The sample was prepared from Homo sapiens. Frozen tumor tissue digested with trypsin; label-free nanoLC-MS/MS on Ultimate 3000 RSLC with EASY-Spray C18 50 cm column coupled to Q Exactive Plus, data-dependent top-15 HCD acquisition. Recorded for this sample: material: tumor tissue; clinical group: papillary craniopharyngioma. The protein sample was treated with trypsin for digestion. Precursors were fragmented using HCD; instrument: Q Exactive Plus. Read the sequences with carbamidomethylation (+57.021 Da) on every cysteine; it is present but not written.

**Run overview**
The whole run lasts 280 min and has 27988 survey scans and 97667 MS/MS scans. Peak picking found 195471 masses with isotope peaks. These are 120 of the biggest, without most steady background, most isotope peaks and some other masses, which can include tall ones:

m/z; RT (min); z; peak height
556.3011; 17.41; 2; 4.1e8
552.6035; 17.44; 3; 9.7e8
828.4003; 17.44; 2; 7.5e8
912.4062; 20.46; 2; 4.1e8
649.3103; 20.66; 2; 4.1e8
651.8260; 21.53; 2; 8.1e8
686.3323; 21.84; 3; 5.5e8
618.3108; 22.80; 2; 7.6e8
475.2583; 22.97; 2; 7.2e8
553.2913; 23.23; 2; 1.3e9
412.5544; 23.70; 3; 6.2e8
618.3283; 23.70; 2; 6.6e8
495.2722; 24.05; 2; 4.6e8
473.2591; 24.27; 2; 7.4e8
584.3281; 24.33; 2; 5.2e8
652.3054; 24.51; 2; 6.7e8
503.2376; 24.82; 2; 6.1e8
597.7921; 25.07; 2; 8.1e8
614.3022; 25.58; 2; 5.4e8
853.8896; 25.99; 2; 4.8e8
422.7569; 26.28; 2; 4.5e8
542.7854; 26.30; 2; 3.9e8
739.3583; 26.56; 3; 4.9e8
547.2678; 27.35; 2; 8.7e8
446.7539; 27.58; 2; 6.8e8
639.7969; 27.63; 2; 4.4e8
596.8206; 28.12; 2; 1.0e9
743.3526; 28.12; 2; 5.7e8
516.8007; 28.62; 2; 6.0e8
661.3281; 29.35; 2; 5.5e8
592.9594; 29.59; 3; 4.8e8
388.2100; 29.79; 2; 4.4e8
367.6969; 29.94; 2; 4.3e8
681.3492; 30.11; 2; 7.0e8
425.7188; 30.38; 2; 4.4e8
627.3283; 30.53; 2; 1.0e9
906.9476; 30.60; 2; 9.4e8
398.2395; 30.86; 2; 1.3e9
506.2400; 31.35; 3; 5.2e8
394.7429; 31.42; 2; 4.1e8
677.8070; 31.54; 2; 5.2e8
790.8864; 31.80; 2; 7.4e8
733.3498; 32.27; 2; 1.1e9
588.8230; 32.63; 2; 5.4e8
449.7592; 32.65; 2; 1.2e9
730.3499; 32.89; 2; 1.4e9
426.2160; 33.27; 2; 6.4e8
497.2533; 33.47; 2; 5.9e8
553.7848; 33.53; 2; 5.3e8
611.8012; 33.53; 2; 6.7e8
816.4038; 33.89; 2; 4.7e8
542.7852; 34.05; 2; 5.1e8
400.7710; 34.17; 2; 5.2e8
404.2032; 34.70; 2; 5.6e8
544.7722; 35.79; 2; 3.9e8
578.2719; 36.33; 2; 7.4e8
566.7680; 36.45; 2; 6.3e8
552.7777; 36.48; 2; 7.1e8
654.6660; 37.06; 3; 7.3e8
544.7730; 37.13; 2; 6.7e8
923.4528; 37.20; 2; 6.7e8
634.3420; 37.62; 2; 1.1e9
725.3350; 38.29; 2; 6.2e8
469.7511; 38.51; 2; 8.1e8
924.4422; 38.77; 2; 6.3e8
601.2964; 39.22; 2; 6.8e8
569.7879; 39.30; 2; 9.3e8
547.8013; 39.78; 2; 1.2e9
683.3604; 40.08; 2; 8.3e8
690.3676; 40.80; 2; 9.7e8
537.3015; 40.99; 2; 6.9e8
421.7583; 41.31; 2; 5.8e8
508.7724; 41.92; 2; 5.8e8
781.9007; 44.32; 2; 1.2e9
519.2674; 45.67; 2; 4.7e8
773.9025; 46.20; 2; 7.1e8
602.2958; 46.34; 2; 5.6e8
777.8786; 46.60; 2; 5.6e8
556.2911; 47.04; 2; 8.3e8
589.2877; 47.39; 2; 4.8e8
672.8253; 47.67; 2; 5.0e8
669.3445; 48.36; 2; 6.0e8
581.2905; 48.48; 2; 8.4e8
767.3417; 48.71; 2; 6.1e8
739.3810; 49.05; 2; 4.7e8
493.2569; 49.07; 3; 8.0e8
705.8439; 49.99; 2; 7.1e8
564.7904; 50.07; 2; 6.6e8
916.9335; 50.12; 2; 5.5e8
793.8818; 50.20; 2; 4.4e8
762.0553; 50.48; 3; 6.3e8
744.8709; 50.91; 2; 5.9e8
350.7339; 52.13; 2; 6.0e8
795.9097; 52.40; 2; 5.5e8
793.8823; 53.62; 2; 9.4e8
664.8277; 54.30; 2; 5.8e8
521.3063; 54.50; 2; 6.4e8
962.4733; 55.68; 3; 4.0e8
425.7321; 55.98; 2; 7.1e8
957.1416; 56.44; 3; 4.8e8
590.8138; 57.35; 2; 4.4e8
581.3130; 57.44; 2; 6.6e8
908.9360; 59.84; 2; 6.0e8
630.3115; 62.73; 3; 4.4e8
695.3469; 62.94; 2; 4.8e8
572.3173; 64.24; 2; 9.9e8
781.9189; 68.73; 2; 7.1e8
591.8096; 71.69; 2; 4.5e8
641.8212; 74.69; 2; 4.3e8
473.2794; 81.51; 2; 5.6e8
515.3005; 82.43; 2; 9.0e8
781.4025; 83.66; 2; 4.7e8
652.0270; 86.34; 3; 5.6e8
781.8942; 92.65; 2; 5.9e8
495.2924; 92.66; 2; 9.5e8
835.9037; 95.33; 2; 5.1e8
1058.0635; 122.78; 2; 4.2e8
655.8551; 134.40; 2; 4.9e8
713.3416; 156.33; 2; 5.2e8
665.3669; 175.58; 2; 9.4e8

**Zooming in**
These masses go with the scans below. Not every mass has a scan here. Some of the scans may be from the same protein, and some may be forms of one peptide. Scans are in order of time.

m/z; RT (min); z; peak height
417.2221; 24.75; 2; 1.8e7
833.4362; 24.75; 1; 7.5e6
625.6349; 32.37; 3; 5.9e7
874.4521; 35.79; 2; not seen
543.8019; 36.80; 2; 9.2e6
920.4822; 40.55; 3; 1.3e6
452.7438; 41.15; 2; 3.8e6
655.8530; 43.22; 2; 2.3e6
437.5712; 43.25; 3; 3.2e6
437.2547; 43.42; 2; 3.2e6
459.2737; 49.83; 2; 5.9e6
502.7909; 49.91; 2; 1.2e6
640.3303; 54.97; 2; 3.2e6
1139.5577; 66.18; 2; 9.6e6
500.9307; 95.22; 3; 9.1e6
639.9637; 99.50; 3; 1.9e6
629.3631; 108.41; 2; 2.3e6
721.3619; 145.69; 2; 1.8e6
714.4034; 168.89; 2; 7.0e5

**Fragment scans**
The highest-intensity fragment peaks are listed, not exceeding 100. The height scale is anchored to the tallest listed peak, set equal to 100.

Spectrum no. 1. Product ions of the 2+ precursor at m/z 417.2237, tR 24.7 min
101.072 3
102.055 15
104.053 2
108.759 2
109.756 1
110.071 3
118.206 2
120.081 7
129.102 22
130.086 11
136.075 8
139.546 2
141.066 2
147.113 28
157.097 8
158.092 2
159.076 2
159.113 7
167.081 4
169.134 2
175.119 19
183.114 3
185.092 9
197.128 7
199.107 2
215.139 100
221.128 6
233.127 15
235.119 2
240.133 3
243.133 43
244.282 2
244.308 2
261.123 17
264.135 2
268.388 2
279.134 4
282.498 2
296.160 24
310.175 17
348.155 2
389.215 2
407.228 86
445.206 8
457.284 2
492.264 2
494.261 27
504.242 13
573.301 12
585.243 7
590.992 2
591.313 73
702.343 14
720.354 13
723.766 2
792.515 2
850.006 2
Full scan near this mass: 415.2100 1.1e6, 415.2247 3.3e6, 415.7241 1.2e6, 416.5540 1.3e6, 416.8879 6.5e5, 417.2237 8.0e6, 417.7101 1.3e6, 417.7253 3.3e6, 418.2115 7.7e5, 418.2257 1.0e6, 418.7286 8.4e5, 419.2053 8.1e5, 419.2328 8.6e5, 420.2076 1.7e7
Peak assignments: 147.113 -> y1, 310.175 -> y2, 407.228 -> y3, 494.261 -> y4, 591.313 -> y5, 296.160 -> y5²⁺, 720.354 -> y6, 243.133 -> b2, 129.102 -> y1-H2O, 130.086 -> y1-NH3, 389.215 -> y3-H2O, 573.301 -> y5-H2O, 702.343 -> y6-H2O, 215.139 -> a2, 157.097 -> int(PS-CO), 167.081 -> int(PS-H2O), 185.092 -> int(PS), 233.127 -> int(PY-CO), 261.123 -> int(PY), 348.155 -> int(SPY), 445.206 -> int(PSPY), 102.055 -> E immonium, 136.075 -> Y immonium
Likeliest peptide: IEPSPYK
Estimated probability: 0.99

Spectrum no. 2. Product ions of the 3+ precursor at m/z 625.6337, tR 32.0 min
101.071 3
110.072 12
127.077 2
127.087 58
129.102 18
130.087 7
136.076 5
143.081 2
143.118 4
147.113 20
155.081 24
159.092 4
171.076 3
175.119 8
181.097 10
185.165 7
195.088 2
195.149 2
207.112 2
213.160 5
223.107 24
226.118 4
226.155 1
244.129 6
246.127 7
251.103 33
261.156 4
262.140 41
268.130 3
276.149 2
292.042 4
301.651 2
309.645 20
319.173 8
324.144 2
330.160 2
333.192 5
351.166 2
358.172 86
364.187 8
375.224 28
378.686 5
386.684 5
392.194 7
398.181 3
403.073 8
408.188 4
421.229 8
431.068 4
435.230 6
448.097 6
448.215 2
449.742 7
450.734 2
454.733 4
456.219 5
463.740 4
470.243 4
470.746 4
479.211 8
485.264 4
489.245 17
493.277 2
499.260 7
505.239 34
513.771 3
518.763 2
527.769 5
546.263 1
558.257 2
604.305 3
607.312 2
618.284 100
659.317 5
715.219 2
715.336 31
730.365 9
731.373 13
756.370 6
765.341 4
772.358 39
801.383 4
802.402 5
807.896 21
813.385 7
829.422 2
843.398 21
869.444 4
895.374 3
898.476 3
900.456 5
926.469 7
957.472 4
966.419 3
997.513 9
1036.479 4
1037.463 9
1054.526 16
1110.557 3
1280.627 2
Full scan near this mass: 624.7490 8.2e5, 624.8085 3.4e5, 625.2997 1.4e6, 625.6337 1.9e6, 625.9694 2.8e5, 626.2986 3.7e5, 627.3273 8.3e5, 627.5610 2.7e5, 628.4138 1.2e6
Peak assignments: none made
Likeliest peptide: no peptide assigned

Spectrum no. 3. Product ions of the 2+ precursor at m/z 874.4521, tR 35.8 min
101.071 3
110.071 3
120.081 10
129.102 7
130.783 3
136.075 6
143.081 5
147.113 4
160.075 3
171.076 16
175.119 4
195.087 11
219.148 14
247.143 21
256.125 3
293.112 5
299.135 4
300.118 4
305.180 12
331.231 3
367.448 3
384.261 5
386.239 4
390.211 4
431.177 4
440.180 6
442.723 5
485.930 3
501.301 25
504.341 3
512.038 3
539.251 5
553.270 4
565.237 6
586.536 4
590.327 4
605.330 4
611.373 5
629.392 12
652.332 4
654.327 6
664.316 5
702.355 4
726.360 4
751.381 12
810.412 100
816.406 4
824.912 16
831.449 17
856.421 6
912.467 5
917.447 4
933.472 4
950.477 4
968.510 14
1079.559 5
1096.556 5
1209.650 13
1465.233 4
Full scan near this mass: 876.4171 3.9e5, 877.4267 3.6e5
Peak assignments: 147.113 -> y1, 305.180 -> y3, 501.301 -> y5, 629.392 -> y6, 831.449 -> y8, 968.510 -> y9, 1096.556 -> y10, 1209.650 -> y11, 605.330 -> y11²⁺, 751.381 -> y13²⁺, 824.912 -> y14²⁺, 247.143 -> b2, 539.251 -> b4, 652.332 -> b5, 917.447 -> b7, 129.102 -> y1-H2O, 386.239 -> y4-H2O, 611.373 -> y6-H2O, 1079.559 -> y10-NH3, 816.406 -> y14-NH3²⁺, 664.316 -> b11-NH3²⁺, 219.148 -> a2, 293.112 -> int(YE), 440.180 -> int(FYE), 101.071 -> Q immonium, 110.071 -> H immonium, 120.081 -> F immonium, 136.075 -> Y immonium
Likeliest peptide: VFYELQHSDKPVGTK
Estimated probability: 0.99

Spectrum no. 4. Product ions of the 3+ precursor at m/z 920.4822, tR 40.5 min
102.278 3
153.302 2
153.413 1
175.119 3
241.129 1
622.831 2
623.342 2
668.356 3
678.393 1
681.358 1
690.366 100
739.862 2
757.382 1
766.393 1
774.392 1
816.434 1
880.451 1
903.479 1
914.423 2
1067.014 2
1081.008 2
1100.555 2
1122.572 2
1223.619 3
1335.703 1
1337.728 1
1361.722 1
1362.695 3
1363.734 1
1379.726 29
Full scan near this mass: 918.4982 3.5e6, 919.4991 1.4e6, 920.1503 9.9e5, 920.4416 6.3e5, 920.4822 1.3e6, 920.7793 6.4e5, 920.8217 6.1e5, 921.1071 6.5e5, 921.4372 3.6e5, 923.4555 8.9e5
Peak assignments: 175.119 -> y1, 1379.726 -> b12, 690.366 -> b12²⁺, 1361.722 -> b12-H2O, 1362.695 -> b12-NH3, 681.358 -> b12-H2O²⁺
Likeliest peptide: VPPSRLECQQALSHWLSNQVPRR selected as M+1
Estimated probability: 0.50

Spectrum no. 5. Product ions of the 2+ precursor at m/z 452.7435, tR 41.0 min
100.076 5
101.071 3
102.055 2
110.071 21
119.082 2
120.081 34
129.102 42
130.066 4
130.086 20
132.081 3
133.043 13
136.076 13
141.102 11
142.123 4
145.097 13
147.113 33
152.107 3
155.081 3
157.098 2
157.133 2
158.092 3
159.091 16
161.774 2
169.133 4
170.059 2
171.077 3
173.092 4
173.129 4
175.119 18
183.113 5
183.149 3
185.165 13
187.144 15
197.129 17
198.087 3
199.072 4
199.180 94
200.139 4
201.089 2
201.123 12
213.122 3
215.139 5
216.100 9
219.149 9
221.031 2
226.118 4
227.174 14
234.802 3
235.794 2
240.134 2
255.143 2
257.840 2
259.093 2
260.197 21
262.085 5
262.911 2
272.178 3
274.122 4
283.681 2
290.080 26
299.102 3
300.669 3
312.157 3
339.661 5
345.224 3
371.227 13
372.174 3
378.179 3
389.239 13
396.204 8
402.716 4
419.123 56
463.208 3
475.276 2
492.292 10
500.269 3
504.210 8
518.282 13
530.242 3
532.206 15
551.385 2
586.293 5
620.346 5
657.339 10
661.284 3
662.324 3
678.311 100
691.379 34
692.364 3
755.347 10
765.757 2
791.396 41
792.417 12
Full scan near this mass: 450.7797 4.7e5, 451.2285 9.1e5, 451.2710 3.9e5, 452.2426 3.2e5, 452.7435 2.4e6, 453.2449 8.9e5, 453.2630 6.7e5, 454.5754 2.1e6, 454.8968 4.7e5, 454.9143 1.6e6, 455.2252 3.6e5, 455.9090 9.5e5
Peak assignments: 147.113 -> y1, 260.197 -> y2, 389.239 -> y3, 518.282 -> y4, 678.311 -> y5, 339.661 -> y5²⁺, 791.396 -> y6, 396.204 -> y6²⁺, 227.174 -> b2, 129.102 -> y1-H2O, 130.086 -> y1-NH3, 371.227 -> y3-H2O, 500.269 -> y4-H2O, 661.284 -> y5-NH3, 199.180 -> a2, 372.174 -> int(EEL), 419.123 -> int(CEE), 532.206 -> int(LCEE), 102.055 -> E immonium, 133.043 -> C(cam) immonium
Likeliest peptide: LLCEELK
Estimated probability: 0.65
Lower-ranked matches: LICEELK [0.35]
The sequence fits with Ile and with Leu.

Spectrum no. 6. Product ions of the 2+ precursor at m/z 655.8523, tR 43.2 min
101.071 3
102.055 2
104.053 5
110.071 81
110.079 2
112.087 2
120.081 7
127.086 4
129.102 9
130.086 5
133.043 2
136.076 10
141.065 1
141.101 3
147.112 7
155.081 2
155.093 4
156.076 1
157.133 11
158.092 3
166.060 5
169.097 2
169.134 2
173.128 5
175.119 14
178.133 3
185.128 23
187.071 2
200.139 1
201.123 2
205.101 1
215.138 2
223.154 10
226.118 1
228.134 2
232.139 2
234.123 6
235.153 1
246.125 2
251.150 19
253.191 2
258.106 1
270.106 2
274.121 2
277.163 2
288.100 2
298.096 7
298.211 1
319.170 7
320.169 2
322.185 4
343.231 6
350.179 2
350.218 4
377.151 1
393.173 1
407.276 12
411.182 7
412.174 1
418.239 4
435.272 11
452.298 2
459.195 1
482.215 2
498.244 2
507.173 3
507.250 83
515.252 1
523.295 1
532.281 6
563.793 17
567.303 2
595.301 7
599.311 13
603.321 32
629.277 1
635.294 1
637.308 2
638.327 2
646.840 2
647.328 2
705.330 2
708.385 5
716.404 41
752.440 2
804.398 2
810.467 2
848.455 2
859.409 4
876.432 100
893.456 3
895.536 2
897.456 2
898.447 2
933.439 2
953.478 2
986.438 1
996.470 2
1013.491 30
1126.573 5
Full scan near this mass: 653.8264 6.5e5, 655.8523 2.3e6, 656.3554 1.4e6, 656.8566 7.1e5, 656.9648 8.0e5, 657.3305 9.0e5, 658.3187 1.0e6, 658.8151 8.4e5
Peak assignments: 175.119 -> y1, 319.170 -> y3, 418.239 -> y4, 532.281 -> y5, 603.321 -> y6, 716.404 -> y7, 876.432 -> y8, 1013.491 -> y9, 507.250 -> y9²⁺, 1126.573 -> y10, 563.793 -> y10²⁺, 599.311 -> y11²⁺, 185.128 -> b2, 298.211 -> b3, 435.272 -> b4, 595.301 -> b5, 708.385 -> b6, 893.456 -> b8, 158.092 -> y1-NH3, 515.252 -> y5-NH3, 859.409 -> y8-NH3, 996.470 -> y9-NH3, 498.244 -> y9-H2O²⁺, 157.133 -> a2, 407.276 -> a4, 567.303 -> a5, 646.840 -> precursor-H2O²⁺, 223.154 -> int(LH-CO), 246.125 -> int(CI-CO), 251.150 -> int(LH), 274.121 -> int(CI), 298.096 -> int(HC), 322.185 -> int(ALH), 411.182 -> int(LHC), 482.215 -> int(ALHC), 110.071 -> H immonium, 112.087 -> R-NH3 immonium, 133.043 -> C(cam) immonium
Likeliest peptide: LALHCIANVGSR
Estimated probability: 0.99

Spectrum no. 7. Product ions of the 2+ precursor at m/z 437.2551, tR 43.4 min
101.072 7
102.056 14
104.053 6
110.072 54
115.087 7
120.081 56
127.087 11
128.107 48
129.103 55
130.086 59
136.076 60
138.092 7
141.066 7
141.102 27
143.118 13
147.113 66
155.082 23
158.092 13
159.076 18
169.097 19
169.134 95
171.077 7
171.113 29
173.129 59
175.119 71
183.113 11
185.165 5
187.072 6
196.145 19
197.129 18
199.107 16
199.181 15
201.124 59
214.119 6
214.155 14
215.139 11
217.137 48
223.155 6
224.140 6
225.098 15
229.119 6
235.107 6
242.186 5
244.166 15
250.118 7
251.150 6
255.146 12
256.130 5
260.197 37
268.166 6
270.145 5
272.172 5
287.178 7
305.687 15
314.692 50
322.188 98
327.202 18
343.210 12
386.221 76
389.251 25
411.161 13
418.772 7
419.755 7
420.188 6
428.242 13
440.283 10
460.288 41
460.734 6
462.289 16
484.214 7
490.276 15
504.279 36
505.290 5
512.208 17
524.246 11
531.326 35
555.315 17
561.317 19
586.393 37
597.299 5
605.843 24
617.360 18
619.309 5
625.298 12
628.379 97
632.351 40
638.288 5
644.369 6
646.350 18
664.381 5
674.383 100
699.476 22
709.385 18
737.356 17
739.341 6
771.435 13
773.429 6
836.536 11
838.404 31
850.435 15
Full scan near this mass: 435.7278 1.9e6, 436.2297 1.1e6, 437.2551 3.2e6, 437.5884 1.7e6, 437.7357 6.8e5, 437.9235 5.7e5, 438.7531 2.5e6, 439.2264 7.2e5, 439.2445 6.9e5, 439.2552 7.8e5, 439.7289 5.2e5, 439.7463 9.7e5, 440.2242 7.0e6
Peak assignments: 175.119 -> y1, 272.172 -> y2, 343.210 -> y3, 490.276 -> y4, 561.317 -> y5, 632.351 -> y6, 158.092 -> y1-NH3, 255.146 -> y2-NH3, 224.140 -> b2-H2O, 101.072 -> a1, 214.155 -> a2, 428.242 -> precursor-H2O²⁺, 120.081 -> F immonium
Likeliest peptide: QLAAFAPR
Estimated probability: 0.85

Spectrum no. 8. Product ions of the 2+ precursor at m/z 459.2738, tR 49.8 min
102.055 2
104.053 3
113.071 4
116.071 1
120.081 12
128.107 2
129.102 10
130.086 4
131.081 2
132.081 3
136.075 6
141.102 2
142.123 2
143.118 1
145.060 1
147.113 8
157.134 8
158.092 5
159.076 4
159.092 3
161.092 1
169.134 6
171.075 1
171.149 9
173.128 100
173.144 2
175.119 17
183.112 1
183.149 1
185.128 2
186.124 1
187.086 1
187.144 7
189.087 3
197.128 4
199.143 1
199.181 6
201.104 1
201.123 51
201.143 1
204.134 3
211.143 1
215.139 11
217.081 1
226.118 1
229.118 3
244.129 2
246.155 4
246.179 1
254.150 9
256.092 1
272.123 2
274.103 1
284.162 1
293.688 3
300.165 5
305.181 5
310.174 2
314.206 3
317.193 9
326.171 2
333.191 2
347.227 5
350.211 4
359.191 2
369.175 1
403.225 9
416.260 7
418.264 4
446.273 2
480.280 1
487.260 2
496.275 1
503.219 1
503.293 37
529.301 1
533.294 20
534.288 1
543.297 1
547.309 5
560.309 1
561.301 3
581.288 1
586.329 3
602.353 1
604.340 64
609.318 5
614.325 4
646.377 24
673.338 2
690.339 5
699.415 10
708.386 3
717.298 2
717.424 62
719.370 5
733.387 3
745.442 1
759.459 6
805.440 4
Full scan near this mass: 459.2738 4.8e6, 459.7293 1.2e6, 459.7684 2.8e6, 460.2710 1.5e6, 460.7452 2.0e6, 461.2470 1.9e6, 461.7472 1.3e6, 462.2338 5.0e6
Peak assignments: 175.119 -> y1, 246.155 -> y2, 317.193 -> y3, 416.260 -> y4, 503.293 -> y5, 604.340 -> y6, 717.424 -> y7, 201.123 -> b2, 314.206 -> b3, 158.092 -> y1-NH3, 300.165 -> y3-NH3, 586.329 -> y6-H2O, 699.415 -> y7-H2O, 350.211 -> y7-H2O²⁺, 183.112 -> b2-H2O, 173.128 -> a2, 161.092 -> int(TS-CO), 171.075 -> int(TS-H2O), 187.144 -> int(LT-CO), 189.087 -> int(TS), 197.128 -> int(LT-H2O), 215.139 -> int(LT), 359.191 -> int(TSVA)
Likeliest peptide: SLLTSVAAR
Estimated probability: 0.99

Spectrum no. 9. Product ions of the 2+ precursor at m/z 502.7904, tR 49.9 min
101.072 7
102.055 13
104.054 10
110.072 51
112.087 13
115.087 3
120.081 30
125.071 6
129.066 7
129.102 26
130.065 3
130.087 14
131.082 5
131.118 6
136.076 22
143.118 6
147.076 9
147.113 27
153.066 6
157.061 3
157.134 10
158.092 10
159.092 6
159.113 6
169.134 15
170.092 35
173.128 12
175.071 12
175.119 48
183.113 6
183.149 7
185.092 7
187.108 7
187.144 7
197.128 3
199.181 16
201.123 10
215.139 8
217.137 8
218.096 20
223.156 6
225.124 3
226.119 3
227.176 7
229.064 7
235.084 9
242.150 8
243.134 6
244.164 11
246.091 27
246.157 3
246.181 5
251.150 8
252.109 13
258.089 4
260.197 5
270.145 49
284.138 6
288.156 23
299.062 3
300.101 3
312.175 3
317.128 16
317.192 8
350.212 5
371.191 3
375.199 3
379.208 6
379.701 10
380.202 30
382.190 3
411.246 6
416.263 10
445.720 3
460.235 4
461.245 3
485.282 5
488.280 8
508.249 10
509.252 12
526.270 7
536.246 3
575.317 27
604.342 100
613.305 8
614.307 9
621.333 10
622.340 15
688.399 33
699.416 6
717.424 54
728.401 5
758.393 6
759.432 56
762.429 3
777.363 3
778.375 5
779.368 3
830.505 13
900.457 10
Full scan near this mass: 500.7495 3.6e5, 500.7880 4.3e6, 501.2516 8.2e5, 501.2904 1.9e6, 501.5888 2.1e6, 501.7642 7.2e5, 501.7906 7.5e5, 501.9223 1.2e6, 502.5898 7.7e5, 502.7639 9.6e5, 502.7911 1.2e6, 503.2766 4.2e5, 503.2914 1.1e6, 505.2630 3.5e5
Against scan 8, the neutral mass is about 87.03 Da heavier. Shared peaks include scan 8's y1, y2, y3, y4, y6 and y7. Shifted by that mass: scan 8's b2 to 288.156 (b3 here).
Peak assignments: 175.119 -> y1, 246.157 -> y2, 317.192 -> y3, 416.263 -> y4, 604.342 -> y6, 717.424 -> y7, 830.505 -> y8, 175.071 -> b2, 288.156 -> b3, 759.432 -> b8, 158.092 -> y1-NH3, 485.282 -> y5-H2O, 699.416 -> y7-H2O, 350.212 -> y7-H2O²⁺, 157.061 -> b2-H2O, 270.145 -> b3-H2O, 147.076 -> a2, 242.150 -> int(VAA), 112.087 -> R-NH3 immonium
Likeliest peptide: SSLLTSVAAR
Estimated probability: 0.99

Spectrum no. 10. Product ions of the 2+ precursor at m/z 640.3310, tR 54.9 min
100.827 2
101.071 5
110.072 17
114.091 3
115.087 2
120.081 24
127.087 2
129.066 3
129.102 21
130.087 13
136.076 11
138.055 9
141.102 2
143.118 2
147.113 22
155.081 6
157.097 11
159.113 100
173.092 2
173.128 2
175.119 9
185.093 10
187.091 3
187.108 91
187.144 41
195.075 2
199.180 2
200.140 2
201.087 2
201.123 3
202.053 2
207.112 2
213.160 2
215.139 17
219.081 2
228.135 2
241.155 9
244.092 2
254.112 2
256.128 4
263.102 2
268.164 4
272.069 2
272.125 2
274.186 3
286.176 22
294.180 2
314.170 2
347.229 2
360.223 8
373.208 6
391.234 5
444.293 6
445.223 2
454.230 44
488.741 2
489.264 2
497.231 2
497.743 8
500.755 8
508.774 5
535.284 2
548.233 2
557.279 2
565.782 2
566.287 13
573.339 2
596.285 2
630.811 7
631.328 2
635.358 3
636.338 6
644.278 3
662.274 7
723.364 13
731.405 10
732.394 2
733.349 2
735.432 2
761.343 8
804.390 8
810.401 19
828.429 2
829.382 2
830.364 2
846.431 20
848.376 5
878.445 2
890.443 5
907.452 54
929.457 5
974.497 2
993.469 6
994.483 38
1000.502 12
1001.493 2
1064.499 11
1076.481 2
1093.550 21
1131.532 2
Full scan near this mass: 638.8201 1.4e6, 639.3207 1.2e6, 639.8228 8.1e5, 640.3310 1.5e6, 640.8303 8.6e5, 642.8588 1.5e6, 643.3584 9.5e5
Peak assignments: 147.113 -> y1, 360.223 -> y3, 489.264 -> y4, 636.338 -> y5, 723.364 -> y6, 810.401 -> y7, 907.452 -> y8, 454.230 -> y8²⁺, 994.483 -> y9, 497.743 -> y9²⁺, 1093.550 -> y10, 187.108 -> b2, 286.176 -> b3, 373.208 -> b4, 129.102 -> y1-H2O, 130.087 -> y1-NH3, 445.223 -> y8-H2O²⁺, 488.741 -> y9-H2O²⁺, 268.164 -> b3-H2O, 159.113 -> a2, 631.328 -> precursor-H2O²⁺, 157.097 -> int(SP-CO), 185.093 -> int(SP), 244.092 -> int(EN), 254.112 -> int(SPS-H2O), 272.125 -> int(SPS), 548.233 -> int(PSSFE), 662.274 -> int(PSSFEN), 120.081 -> F immonium
Likeliest peptide: SVVSPSSFENVK
Estimated probability: 0.99

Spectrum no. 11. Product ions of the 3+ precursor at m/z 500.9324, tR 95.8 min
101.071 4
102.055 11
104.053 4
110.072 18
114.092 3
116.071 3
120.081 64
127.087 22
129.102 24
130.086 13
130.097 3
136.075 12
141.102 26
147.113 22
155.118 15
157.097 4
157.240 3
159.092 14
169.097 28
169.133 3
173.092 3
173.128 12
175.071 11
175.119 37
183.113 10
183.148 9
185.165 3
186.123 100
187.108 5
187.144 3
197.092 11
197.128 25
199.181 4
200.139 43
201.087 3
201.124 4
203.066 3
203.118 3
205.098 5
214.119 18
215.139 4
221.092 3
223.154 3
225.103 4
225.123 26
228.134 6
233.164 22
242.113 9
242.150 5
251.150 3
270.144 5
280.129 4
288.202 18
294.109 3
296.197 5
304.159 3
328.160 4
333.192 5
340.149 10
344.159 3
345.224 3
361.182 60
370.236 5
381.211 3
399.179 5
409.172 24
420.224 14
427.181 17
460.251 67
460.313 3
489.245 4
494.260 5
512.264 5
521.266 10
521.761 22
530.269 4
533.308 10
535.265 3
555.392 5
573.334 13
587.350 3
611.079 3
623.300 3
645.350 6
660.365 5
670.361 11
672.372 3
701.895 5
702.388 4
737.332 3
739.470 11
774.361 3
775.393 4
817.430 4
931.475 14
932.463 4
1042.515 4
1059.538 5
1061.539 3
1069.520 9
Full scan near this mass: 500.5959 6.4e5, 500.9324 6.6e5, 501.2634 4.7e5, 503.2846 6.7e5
Peak assignments: none made
Likeliest peptide: not identified

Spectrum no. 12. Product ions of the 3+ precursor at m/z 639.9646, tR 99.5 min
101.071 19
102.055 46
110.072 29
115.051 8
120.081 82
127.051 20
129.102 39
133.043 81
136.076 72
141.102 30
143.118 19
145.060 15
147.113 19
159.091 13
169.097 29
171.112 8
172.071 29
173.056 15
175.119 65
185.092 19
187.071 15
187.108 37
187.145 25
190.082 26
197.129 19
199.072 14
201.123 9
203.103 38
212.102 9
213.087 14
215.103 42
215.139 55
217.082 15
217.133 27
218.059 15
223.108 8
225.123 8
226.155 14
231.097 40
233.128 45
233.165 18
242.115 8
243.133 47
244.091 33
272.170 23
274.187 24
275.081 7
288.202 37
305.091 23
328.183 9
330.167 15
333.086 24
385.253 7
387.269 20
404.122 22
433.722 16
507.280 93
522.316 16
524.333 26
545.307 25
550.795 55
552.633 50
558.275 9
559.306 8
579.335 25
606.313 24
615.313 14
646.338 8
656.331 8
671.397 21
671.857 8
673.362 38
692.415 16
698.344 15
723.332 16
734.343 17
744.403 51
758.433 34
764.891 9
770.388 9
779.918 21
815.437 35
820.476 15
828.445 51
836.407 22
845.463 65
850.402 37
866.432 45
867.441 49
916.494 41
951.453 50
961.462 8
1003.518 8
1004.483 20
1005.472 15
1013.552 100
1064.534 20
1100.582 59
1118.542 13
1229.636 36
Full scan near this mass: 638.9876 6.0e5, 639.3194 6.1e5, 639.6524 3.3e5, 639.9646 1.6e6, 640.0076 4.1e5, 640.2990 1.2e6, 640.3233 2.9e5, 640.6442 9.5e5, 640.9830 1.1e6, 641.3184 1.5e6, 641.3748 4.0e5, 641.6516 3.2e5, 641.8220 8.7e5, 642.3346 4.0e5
Peak assignments: 175.119 -> y1, 288.202 -> y2, 387.269 -> y3, 524.333 -> y4, 671.397 -> y5, 758.433 -> y6, 845.463 -> y7, 916.494 -> y8, 1013.552 -> y9, 507.280 -> y9²⁺, 1100.582 -> y10, 550.795 -> y10²⁺, 1229.636 -> y11, 615.313 -> y11²⁺, 671.857 -> y12²⁺, 764.891 -> y14²⁺, 173.056 -> b2, 333.086 -> b3, 828.445 -> y7-NH3, 606.313 -> y11-H2O²⁺, 145.060 -> a2, 305.091 -> a3, 244.091 -> int(GGE), 275.081 -> int(GCG), 330.167 -> int(IES), 404.122 -> int(CGGE), 102.055 -> E immonium, 110.072 -> H immonium, 120.081 -> F immonium, 133.043 -> C(cam) immonium
Likeliest peptide: N[+0.9840]GCGGEIESPASSFHVLR
Estimated probability: 0.95

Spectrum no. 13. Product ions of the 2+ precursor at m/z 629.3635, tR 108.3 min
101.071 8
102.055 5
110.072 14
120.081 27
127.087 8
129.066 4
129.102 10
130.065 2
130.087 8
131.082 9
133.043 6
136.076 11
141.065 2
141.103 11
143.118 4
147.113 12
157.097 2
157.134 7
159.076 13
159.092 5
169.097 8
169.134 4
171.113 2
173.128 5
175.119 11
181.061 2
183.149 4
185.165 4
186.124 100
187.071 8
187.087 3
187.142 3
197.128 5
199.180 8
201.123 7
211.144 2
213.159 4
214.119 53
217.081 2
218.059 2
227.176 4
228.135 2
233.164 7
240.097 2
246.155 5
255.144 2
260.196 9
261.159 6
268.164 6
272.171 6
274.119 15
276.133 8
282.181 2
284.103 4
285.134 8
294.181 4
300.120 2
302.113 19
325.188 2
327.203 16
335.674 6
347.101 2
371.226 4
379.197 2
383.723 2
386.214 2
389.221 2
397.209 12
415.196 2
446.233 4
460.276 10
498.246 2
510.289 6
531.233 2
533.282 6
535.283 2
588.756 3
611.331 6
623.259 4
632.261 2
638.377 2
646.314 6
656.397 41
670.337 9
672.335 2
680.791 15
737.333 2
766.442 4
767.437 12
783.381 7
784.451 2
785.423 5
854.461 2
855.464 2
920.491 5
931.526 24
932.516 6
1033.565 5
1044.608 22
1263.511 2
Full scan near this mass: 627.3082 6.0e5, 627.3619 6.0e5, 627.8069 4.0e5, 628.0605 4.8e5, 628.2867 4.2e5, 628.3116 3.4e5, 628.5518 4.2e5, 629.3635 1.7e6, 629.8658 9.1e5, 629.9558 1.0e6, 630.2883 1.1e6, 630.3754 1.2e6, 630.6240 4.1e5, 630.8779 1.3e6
Peak assignments: 147.113 -> y1, 260.196 -> y2, 460.276 -> y4, 656.397 -> y6, 784.451 -> y7, 931.526 -> y8, 1044.608 -> y9, 214.119 -> b2, 327.203 -> b3, 129.102 -> y1-H2O, 130.087 -> y1-NH3, 371.226 -> y3-H2O, 766.442 -> y7-H2O, 767.437 -> y7-NH3, 383.723 -> y7-H2O²⁺, 186.124 -> a2, 143.118 -> int(VA-CO), 169.134 -> int(PV-CO), 171.113 -> int(VA), 185.165 -> int(VI-CO), 197.128 -> int(PV), 213.159 -> int(VI), 233.164 -> int(IF-CO), 261.159 -> int(IF), 268.164 -> int(PVA), 276.133 -> int(FQ), 325.188 -> int(QPV), 389.221 -> int(IFQ), 397.209 -> int(PVAE), 510.289 -> int(PVAEL), 101.071 -> Q immonium, 102.055 -> E immonium, 120.081 -> F immonium
Likeliest peptide: NVIFQPVAELK
Estimated probability: 0.99

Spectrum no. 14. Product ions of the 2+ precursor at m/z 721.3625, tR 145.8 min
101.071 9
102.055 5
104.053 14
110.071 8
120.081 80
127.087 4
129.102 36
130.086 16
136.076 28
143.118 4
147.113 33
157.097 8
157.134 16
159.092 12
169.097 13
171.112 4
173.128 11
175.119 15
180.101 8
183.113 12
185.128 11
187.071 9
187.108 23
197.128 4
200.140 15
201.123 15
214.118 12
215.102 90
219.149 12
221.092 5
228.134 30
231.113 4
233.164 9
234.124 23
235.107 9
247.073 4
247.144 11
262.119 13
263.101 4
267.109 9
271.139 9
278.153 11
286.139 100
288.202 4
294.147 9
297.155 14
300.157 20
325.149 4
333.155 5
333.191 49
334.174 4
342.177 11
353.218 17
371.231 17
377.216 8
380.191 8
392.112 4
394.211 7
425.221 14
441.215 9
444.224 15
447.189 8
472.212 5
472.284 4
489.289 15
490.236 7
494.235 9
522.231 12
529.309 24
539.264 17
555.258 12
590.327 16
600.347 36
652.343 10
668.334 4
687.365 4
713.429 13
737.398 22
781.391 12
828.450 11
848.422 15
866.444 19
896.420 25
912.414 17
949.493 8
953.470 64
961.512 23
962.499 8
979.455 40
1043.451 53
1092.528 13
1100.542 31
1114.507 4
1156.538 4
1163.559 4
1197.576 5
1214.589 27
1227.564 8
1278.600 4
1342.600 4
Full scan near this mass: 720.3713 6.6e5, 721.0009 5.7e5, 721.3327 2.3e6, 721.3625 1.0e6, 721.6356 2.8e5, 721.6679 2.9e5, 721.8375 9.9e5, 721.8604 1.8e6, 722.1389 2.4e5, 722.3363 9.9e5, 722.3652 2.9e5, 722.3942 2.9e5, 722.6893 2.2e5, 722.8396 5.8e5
Peak assignments: 147.113 -> y1, 333.191 -> y2, 590.327 -> y5, 737.398 -> y6, 866.444 -> y7, 953.470 -> y8, 1100.542 -> y9, 1214.589 -> y10, 228.134 -> b3, 342.177 -> b4, 129.102 -> y1-H2O, 130.086 -> y1-NH3, 848.422 -> y7-H2O, 325.149 -> b4-NH3, 101.071 -> a2, 200.140 -> a3, 271.139 -> int(GVN), 444.224 -> int(TGVW), 102.055 -> E immonium, 120.081 -> F immonium, 159.092 -> W immonium
Likeliest peptide: AGVNFSEFTGVWK
Estimated probability: 0.99
Further peaks fit a co-eluting peptide: VDALM[+15.9949]DEINFMK, charge 2, m/z 721.34; its peaks: 215.102 -> b2, 278.153 -> y2, 286.139 -> b3, 425.221 -> y3, 539.264 -> y4, 781.391 -> y6, 896.420 -> y7, 1043.451 -> y8, 1156.538 -> y9, 1342.600 -> y11

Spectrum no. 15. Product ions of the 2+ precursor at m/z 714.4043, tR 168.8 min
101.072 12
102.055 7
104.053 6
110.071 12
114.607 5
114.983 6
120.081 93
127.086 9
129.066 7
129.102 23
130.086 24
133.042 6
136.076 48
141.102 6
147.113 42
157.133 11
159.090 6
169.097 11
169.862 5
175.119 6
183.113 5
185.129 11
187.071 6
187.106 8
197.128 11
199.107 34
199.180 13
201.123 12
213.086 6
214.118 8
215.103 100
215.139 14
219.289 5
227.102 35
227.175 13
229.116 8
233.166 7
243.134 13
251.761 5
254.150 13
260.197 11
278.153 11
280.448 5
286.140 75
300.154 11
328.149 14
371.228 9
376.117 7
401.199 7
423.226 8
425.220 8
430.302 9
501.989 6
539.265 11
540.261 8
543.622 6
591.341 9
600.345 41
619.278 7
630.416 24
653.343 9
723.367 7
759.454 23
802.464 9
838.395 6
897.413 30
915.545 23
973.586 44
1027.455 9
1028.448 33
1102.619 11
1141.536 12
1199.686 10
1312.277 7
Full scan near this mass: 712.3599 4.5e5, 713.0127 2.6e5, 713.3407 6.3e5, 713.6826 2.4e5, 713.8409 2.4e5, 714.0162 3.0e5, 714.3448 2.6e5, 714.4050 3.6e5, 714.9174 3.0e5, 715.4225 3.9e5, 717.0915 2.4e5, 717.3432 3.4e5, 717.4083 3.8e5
Peak assignments: 147.113 -> y1, 260.197 -> y2, 430.302 -> y4, 630.416 -> y6, 759.454 -> y7, 973.586 -> y9, 1102.619 -> y10, 1199.686 -> y11, 600.345 -> y11²⁺, 229.116 -> b2, 129.102 -> y1-H2O, 130.086 -> y1-NH3, 371.228 -> y7-H2O²⁺, 591.341 -> y11-H2O²⁺, 201.123 -> a2, 328.149 -> int(PET), 102.055 -> E immonium
Likeliest peptide: LDPETLESLGLIK
Estimated probability: 0.99

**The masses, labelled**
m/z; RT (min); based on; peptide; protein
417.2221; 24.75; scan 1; IEPSPYK; TM9SF2
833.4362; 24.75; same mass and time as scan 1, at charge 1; IEPSPYK; TM9SF2
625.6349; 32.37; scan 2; unassigned; -
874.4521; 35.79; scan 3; VFYELQHSDKPVGTK; USP7
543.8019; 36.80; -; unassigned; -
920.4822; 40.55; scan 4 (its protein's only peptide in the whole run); VPPSRLECQQALSHWLSNQVPRR selected as M+1 (uncertain); ARHGAP23, if the peptide is right (rests on one peptide)
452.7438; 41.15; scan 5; LLCEELK (I or L uncertain); SEC24C (or a close relative)
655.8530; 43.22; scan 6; LALHCIANVGSR; AP2A1
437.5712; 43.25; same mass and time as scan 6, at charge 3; LALHCIANVGSR; AP2A1
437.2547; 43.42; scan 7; QLAAFAPR; -
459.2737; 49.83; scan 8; SLLTSVAAR; IARS2
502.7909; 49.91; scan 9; SSLLTSVAAR; IARS2
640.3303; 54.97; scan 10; SVVSPSSFENVK; CDC42
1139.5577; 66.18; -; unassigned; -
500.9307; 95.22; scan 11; unassigned; -
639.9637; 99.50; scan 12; N[+0.9840]GCGGEIESPASSFHVLR; ITGB5
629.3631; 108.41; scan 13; NVIFQPVAELK; PFKP
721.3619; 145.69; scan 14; AGVNFSEFTGVWK; PDCD6
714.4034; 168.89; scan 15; LDPETLESLGLIK; THOC2

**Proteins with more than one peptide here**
- Scans 8 and 9: 2 peptides of Isoleucine--tRNA ligase, mitochondrial (IARS2, Q9NSE4). These scans cover residues 634-643 of its 1012 residues.